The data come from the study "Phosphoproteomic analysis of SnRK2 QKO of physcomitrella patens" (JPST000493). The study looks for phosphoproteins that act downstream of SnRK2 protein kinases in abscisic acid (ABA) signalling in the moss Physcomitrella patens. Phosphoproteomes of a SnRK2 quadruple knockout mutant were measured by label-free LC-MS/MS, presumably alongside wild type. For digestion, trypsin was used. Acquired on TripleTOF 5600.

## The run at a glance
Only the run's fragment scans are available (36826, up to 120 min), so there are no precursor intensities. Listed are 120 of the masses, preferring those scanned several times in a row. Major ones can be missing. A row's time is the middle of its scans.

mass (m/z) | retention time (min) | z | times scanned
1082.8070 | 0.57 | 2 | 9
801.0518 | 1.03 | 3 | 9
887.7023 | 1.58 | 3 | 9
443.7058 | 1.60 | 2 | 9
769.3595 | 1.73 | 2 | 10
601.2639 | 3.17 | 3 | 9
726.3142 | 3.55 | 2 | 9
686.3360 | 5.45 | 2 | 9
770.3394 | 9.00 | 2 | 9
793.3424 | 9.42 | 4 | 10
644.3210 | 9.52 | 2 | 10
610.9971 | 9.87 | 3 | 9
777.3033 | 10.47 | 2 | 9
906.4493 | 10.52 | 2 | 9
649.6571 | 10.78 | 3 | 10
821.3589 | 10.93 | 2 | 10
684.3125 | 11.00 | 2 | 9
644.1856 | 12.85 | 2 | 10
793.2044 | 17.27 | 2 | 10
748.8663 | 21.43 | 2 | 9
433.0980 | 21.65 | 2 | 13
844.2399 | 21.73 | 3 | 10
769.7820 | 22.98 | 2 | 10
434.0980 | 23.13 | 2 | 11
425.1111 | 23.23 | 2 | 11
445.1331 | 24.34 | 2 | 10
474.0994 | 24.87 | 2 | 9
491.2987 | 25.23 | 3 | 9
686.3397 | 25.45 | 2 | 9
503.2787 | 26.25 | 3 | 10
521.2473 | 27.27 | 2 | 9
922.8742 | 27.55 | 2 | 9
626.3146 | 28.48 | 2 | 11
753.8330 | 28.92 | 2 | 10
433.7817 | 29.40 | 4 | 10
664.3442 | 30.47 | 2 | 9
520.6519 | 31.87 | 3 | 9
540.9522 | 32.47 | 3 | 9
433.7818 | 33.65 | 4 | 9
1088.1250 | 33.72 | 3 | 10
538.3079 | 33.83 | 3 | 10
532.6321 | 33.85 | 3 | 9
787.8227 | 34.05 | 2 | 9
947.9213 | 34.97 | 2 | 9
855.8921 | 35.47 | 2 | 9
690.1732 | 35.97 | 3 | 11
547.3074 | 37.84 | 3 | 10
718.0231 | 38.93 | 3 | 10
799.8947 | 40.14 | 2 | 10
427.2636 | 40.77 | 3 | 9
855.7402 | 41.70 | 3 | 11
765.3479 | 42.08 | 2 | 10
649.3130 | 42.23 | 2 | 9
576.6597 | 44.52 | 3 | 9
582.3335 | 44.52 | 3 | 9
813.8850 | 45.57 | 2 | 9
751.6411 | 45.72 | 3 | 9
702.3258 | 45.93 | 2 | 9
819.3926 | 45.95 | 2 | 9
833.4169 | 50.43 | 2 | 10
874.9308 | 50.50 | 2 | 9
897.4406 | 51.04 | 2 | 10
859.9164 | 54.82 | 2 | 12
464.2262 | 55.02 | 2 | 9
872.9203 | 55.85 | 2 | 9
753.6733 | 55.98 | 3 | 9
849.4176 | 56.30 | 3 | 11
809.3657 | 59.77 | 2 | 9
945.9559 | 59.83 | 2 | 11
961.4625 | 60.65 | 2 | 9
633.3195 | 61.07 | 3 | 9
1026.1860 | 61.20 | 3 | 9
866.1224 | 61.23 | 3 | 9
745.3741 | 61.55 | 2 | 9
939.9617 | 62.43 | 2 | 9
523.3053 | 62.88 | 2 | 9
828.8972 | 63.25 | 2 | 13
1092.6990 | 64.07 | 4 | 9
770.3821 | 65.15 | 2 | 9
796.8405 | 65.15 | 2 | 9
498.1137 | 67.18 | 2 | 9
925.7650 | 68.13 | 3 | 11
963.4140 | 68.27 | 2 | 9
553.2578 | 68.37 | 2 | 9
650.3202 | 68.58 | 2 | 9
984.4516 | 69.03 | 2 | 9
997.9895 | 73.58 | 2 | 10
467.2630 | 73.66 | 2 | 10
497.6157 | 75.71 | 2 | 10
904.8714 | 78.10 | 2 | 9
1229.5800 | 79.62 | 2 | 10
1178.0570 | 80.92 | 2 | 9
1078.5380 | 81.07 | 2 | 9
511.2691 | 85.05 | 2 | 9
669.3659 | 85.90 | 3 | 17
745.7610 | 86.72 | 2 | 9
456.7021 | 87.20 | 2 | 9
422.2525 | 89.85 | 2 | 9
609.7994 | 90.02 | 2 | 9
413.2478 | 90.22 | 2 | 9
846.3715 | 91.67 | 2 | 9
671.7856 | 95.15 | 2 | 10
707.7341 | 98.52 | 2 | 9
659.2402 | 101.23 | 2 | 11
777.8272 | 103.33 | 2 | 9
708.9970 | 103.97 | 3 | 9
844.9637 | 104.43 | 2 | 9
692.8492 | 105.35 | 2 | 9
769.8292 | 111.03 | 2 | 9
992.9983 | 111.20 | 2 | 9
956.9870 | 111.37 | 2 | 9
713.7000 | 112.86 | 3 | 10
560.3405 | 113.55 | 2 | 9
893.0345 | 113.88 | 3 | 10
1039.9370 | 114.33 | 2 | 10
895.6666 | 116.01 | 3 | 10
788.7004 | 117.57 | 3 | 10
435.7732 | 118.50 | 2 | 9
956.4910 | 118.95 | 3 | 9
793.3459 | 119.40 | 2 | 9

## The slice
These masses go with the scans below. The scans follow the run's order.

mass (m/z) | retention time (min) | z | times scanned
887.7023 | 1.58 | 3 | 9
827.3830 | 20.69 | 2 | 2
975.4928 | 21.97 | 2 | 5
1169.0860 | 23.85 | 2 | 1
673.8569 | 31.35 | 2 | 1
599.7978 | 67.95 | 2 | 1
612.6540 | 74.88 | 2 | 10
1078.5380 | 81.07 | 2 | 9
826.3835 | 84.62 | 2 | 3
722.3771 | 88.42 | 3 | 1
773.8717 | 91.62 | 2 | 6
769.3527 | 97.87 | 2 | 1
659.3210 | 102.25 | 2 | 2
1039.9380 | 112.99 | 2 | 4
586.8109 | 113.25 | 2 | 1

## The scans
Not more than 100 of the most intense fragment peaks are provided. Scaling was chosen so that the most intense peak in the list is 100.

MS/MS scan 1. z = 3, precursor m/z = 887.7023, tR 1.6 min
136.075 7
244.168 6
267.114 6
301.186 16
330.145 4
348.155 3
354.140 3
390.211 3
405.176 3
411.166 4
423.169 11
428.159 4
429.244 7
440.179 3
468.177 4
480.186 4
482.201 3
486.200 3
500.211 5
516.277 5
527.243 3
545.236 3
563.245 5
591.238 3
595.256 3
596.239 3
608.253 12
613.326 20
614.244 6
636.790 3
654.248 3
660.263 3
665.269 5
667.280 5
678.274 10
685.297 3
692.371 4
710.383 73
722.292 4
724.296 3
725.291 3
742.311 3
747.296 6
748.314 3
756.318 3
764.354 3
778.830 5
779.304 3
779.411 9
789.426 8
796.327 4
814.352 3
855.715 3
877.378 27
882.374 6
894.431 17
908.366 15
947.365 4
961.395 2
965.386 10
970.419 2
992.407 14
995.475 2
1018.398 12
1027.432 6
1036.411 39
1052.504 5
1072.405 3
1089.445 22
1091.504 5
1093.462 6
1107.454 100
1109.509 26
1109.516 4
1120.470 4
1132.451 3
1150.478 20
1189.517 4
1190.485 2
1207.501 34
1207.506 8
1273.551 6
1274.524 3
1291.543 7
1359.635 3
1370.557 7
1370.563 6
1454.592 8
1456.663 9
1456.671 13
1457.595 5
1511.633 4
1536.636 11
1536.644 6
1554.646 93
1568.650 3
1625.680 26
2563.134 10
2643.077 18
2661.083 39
Leading candidate: MYQGGAGGGEGAAPSYGGTDS(ph)PPSGAGPK (firm)
Interpreted peaks: 136.075 imm. Y, 244.168 y2, 267.114 a2, 301.186 y3, 330.145 internal PSY-H2O, 348.155 internal PSY, 390.211 y9-H3PO4^2, 405.176 internal PSYG, 423.169 b3, 429.244 y5, 480.186 b4, 516.277 y6, 563.245 internal PSYGGT, 595.256 y13-H2O^2, 608.253 b6, 613.326 y7, 636.790 y14-H3PO4^2, 665.269 b7, 692.371 y8-H2O, 710.383 y8, 722.292 b8, 764.354 y17-H3PO4^2, 779.304 b9, 779.411 y9-H3PO4, 877.378 y9, 894.431 y10-H3PO4, 908.366 b10, 947.365 b11-H2O, 961.395 y21-H2O^2, 965.386 b11, 970.419 y21^2, 992.407 y10, 995.475 y11-H3PO4, 1018.398 b12-H2O, 1027.432 y23^2, 1036.411 b12, 1052.504 y12-H3PO4, 1089.445 b13-H2O, 1093.462 y11, 1107.454 b13, 1109.516 y13-H3PO4, 1132.451 y12-H2O, 1150.478 y12, 1190.485 y13-NH3, 1207.501 y13, 1273.551 b15-H2O, 1274.524 b15-NH3, 1291.543 b15, 1359.635 y15-H3PO4, 1370.563 y14, 1454.592 b16, 1456.671 y16-H3PO4, 1457.595 y15, 1511.633 b17, 1536.636 y16-H2O, 1554.646 y16, 1568.650 b18, 1625.680 y17, 2661.083 precursor

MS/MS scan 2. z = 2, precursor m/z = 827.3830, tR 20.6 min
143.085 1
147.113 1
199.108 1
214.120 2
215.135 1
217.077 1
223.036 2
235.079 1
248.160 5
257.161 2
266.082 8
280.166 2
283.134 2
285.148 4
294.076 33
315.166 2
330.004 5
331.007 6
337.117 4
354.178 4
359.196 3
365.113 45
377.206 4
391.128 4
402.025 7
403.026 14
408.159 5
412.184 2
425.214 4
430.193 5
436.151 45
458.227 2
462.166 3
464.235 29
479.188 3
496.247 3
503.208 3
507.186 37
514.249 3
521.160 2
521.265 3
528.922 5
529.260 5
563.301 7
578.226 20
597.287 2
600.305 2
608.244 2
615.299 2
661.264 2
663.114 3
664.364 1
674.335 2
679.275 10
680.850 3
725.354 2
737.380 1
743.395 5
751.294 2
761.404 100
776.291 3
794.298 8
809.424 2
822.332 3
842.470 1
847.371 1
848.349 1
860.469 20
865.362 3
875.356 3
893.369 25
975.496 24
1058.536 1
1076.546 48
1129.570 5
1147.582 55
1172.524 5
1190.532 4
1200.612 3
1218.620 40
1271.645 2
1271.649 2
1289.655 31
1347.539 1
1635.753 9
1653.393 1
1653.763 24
Leading candidate: no reliable match

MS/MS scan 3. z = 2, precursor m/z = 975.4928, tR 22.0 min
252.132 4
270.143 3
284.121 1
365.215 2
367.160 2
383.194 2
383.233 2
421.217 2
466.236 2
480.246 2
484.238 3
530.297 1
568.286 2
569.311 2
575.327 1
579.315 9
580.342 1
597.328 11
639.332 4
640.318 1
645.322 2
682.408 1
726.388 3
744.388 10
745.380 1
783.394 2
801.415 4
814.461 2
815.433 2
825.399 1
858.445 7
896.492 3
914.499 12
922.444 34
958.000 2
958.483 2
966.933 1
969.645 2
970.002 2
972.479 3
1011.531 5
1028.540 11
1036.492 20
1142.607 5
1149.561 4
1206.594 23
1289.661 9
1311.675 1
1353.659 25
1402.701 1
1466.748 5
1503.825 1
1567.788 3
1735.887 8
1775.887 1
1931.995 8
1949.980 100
Leading candidate: VDPATIFGLNPGEAFM(ox)VR (firm)
Interpreted peaks: 270.143 internal PAT, 383.194 b4, 421.217 y3, 466.236 b5-H2O, 484.238 b5, 530.297 internal PATIF, 568.286 y4, 575.327 y5-CH4SO, 579.315 b6-H2O, 597.328 b6, 639.332 y5, 726.388 b7-H2O, 744.388 b7, 783.394 b8-H2O, 801.415 b8, 825.399 y7, 858.445 y8-CH4SO, 896.492 b9-H2O, 914.499 b9, 922.444 y8, 1011.531 b10-NH3, 1028.540 b10, 1036.492 y9, 1149.561 y10, 1206.594 y11, 1289.661 y12-CH4SO, 1311.675 b13, 1353.659 y12, 1466.748 y13, 1567.788 y14, 1735.887 y16, 1775.887 b17, 1949.980 precursor

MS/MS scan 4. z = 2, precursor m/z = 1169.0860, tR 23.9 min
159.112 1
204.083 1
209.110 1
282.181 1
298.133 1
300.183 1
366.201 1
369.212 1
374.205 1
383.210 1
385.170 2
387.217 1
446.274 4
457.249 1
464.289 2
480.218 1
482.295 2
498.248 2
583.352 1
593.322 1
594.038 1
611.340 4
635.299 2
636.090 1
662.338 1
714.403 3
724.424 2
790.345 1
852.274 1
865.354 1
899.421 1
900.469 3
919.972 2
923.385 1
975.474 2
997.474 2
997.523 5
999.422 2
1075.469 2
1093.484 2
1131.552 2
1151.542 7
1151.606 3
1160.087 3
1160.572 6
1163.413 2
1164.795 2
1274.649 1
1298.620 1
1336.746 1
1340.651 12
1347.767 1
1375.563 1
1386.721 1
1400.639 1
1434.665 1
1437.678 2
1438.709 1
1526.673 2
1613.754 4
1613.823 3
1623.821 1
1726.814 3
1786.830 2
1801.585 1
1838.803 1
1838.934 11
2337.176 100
Leading candidate: IPAESLLSGEPVEDWYQLYK (good)
Interpreted peaks: 282.181 b3, 385.170 internal PAES, 498.248 b5, 593.322 b6-H2O, 611.340 b6, 724.424 b7, 790.345 internal PVEDWY, 900.469 y6, 997.474 y7-H2O, 997.523 b10, 1160.087 precursor-H2O^2, 1160.572 precursor-NH3^2, 1340.651 y10, 1613.754 y13, 1623.821 b15, 1726.814 y14, 1786.830 b16, 2337.176 precursor

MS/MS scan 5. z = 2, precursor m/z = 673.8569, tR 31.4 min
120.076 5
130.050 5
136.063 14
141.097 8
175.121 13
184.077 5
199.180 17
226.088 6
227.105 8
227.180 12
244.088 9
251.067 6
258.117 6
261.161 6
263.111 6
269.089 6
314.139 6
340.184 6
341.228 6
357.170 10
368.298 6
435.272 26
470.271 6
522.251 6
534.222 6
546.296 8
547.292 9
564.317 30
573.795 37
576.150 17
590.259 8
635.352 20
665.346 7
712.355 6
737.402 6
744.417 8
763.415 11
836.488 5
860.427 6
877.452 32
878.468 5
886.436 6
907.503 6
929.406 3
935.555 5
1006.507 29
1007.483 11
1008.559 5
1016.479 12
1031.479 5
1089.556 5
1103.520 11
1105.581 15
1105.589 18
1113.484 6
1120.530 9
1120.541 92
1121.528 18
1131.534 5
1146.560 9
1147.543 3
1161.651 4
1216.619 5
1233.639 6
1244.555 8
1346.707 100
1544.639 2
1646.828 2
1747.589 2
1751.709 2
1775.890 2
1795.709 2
Leading candidate: LINENQAEFLR (firm)
Interpreted peaks: 175.121 y1, 199.180 a2, 227.180 b2, 261.161 internal FL, 435.272 y3, 546.296 y4-H2O, 547.292 y4-NH3, 564.317 y4, 635.352 y5, 665.346 precursor-NH3^2, 712.355 b6, 763.415 y6, 860.427 y7-NH3, 877.452 y7, 1006.507 y8, 1103.520 y9-NH3, 1120.541 y9, 1216.619 y10-NH3, 1233.639 y10, 1346.707 precursor

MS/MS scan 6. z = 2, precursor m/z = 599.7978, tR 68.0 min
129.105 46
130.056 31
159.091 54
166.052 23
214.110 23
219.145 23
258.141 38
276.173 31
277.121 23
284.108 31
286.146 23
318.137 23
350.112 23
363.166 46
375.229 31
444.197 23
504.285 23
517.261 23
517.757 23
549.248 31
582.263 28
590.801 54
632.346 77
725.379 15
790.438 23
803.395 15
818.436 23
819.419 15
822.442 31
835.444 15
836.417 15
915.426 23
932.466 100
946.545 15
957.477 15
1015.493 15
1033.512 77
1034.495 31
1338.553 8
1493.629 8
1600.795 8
Leading candidate: KFVEGAWNTF (firm)
Interpreted peaks: 159.091 imm. W, 276.173 b2, 363.166 y3-H2O, 504.285 b4, 517.261 b9^2, 549.248 y4-H2O, 590.801 precursor-H2O^2, 632.346 b6, 932.466 b8, 1015.493 b9-H2O, 1033.512 b9

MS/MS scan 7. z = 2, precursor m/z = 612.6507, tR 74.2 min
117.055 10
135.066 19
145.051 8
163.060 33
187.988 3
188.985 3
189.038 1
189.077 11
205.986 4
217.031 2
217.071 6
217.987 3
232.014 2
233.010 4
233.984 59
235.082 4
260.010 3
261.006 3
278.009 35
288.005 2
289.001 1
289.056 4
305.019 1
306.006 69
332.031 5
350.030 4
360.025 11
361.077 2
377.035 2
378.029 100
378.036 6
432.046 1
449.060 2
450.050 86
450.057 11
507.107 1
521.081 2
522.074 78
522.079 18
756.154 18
Leading candidate: no peptide assigned

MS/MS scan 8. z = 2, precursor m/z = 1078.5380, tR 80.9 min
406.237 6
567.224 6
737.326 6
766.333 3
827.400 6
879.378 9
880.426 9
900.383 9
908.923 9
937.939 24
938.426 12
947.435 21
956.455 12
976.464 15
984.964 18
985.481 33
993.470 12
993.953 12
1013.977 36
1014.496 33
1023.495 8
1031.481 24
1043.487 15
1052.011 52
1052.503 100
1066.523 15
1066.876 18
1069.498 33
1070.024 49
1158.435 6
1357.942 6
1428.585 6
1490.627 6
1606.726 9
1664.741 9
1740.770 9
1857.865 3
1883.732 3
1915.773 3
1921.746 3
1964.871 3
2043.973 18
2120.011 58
Leading candidate: unknown

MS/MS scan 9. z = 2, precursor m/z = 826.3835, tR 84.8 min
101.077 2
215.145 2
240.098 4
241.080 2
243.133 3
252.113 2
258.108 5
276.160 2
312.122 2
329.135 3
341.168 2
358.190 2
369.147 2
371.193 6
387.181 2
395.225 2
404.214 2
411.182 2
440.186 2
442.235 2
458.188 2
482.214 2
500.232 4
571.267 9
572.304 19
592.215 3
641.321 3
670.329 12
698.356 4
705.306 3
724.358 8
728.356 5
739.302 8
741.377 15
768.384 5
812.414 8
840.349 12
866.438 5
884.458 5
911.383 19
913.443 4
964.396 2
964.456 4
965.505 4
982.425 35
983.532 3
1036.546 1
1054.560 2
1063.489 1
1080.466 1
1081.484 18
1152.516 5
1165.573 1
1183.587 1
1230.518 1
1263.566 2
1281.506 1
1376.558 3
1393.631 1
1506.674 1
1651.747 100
Leading candidate: LEQEAVAATS(ph)PAQEK (firm)
Interpreted peaks: 240.098 internal EQ-H2O, 243.133 b2, 258.108 internal EQ, 276.160 y2, 371.193 b3, 387.181 y3-NH3, 404.214 y3, 458.188 internal EQEA, 500.232 b4, 571.267 b5, 572.304 y5, 641.321 y6-H3PO4, 670.329 b6, 705.306 y13^2, 724.358 b7-NH3, 739.302 y6, 741.377 b7, 812.414 b8, 840.349 y7, 884.458 y9-H3PO4, 911.383 y8, 964.396 y9-H2O, 982.425 y9, 983.532 y10-H3PO4, 1054.560 y11-H3PO4, 1063.489 y10-H2O, 1080.466 b10, 1081.484 y10, 1152.516 y11, 1183.587 y12-H3PO4, 1230.518 b12-H2O, 1263.566 y12-H2O, 1651.747 precursor

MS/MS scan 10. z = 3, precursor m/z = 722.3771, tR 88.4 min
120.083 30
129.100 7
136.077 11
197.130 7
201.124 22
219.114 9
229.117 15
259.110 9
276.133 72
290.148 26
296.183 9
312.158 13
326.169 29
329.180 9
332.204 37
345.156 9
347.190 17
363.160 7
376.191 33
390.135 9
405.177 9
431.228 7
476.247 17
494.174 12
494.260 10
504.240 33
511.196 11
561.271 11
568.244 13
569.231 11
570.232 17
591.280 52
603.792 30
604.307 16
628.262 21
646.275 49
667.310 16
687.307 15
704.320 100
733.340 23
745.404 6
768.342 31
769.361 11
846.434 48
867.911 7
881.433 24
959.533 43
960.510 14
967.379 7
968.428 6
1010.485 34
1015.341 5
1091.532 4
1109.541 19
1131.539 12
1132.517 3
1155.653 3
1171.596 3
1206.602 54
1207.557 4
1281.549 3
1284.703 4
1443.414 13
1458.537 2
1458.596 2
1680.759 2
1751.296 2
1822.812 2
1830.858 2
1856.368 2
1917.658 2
Leading candidate: TADKPGYIIPVEITVYDDR (firm)
Interpreted peaks: 136.077 imm. Y, 290.148 y2, 405.177 y3, 568.244 y4, 603.792 y10^2, 667.310 y5, 733.340 b7, 768.342 y6, 846.434 b8, 881.433 y7, 959.533 b9, 1010.485 y8, 1091.532 y9-H2O, 1109.541 y9, 1155.653 b11, 1206.602 y10, 1284.703 b12

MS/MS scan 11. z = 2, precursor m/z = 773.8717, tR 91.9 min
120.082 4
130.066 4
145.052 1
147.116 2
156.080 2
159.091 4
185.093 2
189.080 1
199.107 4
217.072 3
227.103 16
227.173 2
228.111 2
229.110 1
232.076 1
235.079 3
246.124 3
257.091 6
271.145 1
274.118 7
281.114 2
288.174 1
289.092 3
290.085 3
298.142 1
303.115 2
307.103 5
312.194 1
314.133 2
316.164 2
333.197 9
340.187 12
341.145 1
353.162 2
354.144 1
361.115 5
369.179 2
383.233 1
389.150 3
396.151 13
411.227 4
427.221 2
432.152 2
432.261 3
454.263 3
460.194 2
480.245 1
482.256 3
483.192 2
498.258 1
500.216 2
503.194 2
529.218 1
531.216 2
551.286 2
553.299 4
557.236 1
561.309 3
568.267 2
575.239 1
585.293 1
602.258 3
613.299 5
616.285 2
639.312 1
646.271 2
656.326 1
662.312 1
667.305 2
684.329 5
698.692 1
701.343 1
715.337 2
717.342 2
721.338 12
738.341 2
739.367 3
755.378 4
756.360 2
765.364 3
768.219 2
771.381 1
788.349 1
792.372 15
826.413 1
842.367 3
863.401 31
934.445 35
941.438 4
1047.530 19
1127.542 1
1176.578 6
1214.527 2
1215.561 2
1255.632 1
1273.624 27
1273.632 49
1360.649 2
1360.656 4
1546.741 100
Leading candidate: WSPELAAAC(cam)EVWK (firm)
Interpreted peaks: 159.091 imm. W, 246.124 a2, 274.118 b2, 303.115 internal AAC(cam), 314.133 internal SPE, 316.164 y2-NH3, 333.197 y2, 340.187 internal PEL, 353.162 b3-H2O, 361.115 internal AC(cam)E, 389.150 internal C(cam)EV, 411.227 internal PELA, 427.221 internal SPEL, 432.152 internal AAC(cam)E, 432.261 y3, 500.216 b4, 553.299 internal PELAAA, 561.309 y4, 613.299 b5, 684.329 b6, 721.338 y5, 755.378 b7, 765.364 precursor-NH3^2, 792.372 y6, 826.413 b8, 863.401 y7, 934.445 y8, 1047.530 y9, 1176.578 y10, 1255.632 y11-H2O, 1273.624 y11, 1360.656 y12, 1546.741 precursor

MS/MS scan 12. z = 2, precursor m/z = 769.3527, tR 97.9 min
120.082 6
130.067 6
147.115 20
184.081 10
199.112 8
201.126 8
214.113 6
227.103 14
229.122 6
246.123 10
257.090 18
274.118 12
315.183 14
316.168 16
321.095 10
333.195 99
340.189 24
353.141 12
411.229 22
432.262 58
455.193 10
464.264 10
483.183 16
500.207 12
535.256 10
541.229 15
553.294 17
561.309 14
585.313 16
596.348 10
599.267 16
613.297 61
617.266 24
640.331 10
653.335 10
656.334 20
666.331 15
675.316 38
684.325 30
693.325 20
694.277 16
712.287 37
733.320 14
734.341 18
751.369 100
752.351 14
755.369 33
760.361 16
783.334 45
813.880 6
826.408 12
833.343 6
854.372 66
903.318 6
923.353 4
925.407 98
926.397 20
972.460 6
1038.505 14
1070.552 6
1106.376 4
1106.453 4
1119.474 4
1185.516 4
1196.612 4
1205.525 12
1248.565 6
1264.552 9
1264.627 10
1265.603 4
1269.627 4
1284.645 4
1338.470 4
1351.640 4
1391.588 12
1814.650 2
Against scan 11, this peptide measures about 9.04 Da lighter. The peaks in common include scan 11's b4, b5, b6, b7, b8, y2, y3 and y4. Moved by the same mass: that scan's y5 to 712.287, y6 to 783.334, y7 to 854.372, y8 to 925.407, y9 to 1038.505.
Leading candidate: WSPELAAAC(triox)EVWK (good)
Interpreted peaks: 147.115 y1, 227.103 internal PE, 246.123 a2, 274.118 b2, 315.183 y2-H2O, 316.168 y2-NH3, 333.195 y2, 340.189 internal PEL, 432.262 y3, 500.207 b4, 561.309 y4, 613.297 b5, 666.331 b6-H2O, 684.325 b6, 694.277 y5-H2O, 712.287 y5, 755.369 b7, 760.361 precursor-H2O^2, 783.334 y6, 826.408 b8, 854.372 y7, 925.407 y8, 1038.505 y9, 1106.453 b10, 1205.525 b11, 1351.640 y12, 1391.588 b12

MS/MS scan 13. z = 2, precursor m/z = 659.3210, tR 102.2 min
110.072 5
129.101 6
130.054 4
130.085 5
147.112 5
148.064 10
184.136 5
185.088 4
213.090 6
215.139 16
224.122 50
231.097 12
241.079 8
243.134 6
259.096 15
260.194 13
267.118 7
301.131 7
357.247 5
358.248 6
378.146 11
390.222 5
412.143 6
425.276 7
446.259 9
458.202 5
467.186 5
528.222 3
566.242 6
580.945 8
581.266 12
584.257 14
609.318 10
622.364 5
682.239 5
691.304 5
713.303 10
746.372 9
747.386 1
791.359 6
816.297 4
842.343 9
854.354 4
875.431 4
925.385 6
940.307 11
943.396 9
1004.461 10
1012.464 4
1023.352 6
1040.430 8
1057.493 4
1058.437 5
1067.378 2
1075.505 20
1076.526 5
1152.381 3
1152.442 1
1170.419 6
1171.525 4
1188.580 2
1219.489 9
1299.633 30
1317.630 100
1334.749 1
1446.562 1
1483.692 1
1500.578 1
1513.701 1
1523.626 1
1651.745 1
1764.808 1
Leading candidate: ELAEEHYGELK (firm)
Interpreted peaks: 110.072 imm. H, 129.101 y1-H2O, 130.085 y1-NH3, 147.112 y1, 215.139 a2, 243.134 b2, 260.194 y2, 446.259 y4, 467.186 internal AEEH, 609.318 y5, 691.304 b6-H2O, 746.372 y6, 854.354 b7-H2O, 875.431 y7, 1004.461 y8, 1040.430 b9-H2O, 1057.493 y9-H2O, 1058.437 b9, 1075.505 y9, 1171.525 b10, 1188.580 y10, 1317.630 precursor

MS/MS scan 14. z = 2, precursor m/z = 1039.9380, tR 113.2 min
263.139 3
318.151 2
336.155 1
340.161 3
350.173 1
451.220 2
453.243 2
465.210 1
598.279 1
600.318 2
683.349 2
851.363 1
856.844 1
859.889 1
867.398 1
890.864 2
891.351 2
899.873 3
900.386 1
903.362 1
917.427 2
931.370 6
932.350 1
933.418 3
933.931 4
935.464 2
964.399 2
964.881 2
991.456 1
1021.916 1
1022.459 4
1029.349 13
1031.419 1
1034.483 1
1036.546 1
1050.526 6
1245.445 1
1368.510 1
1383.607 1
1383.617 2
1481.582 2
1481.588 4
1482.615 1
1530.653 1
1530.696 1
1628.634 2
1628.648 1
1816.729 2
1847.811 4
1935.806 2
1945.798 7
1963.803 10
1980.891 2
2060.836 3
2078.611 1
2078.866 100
Leading candidate: S(ph)YSNM(ox)HNVPNQLFTSFP (tentative); else SYS(ph)NM(ox)HNVPNQLFTSFP (speculative)
Too few site-determining ions to place the modification firmly.
Interpreted peaks for the leading candidate: 263.139 y2, 336.155 internal FTS, 340.161 internal PNQ, 350.173 y3, 451.220 y4, 453.243 internal PNQL, 598.279 y5, 600.318 internal PNQLF, 856.844 b14-NH3^2, 859.889 b15-H3PO4^2, 899.873 b15-H2O^2, 931.370 b8-H3PO4, 933.418 b16-H3PO4^2, 935.464 y8-H2O, 1029.349 b8, 1031.419 precursor-NH3^2, 1050.526 y9, 1368.510 b11, 1383.607 b12-H3PO4, 1481.588 b12, 1530.696 b13-H3PO4, 1628.648 b13, 1816.729 b15, 1935.806 a16, 1945.798 b16-H2O, 1963.803 b16, 2078.866 precursor

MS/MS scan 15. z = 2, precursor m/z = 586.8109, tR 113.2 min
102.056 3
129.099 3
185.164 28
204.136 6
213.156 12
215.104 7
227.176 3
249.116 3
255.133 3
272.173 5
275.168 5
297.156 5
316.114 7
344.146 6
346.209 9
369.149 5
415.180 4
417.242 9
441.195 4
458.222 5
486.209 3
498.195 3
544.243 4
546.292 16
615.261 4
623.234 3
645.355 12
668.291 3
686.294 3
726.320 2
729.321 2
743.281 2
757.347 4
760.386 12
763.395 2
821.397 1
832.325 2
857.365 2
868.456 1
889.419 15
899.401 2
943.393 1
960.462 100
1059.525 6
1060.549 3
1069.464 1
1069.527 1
Leading candidate: IVAEDVEAAAGK (firm)
Interpreted peaks: 102.056 imm. E, 185.164 a2, 204.136 y2, 213.156 b2, 275.168 y3, 316.114 internal AED, 344.146 internal EDV, 346.209 y4, 415.180 internal VAED, 417.242 y5, 546.292 y6, 645.355 y7, 760.386 y8, 889.419 y9, 960.462 y10, 1059.525 y11

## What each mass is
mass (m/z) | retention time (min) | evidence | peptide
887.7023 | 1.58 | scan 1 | MYQGGAGGGEGAAPSYGGTDS(ph)PPSGAGPK
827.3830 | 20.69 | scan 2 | unknown
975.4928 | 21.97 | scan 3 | VDPATIFGLNPGEAFM(ox)VR
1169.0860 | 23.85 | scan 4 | IPAESLLSGEPVEDWYQLYK
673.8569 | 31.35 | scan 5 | LINENQAEFLR
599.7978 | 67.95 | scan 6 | KFVEGAWNTF
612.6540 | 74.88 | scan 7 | unknown
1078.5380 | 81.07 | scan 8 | unknown
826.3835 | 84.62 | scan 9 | LEQEAVAATS(ph)PAQEK
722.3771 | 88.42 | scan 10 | TADKPGYIIPVEITVYDDR
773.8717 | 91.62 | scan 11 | WSPELAAAC(cam)EVWK
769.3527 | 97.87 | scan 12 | WSPELAAAC(triox)EVWK
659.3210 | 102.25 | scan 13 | ELAEEHYGELK
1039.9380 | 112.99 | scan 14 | S(ph)YSNM(ox)HNVPNQLFTSFP (site uncertain)
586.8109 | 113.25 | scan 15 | IVAEDVEAAAGK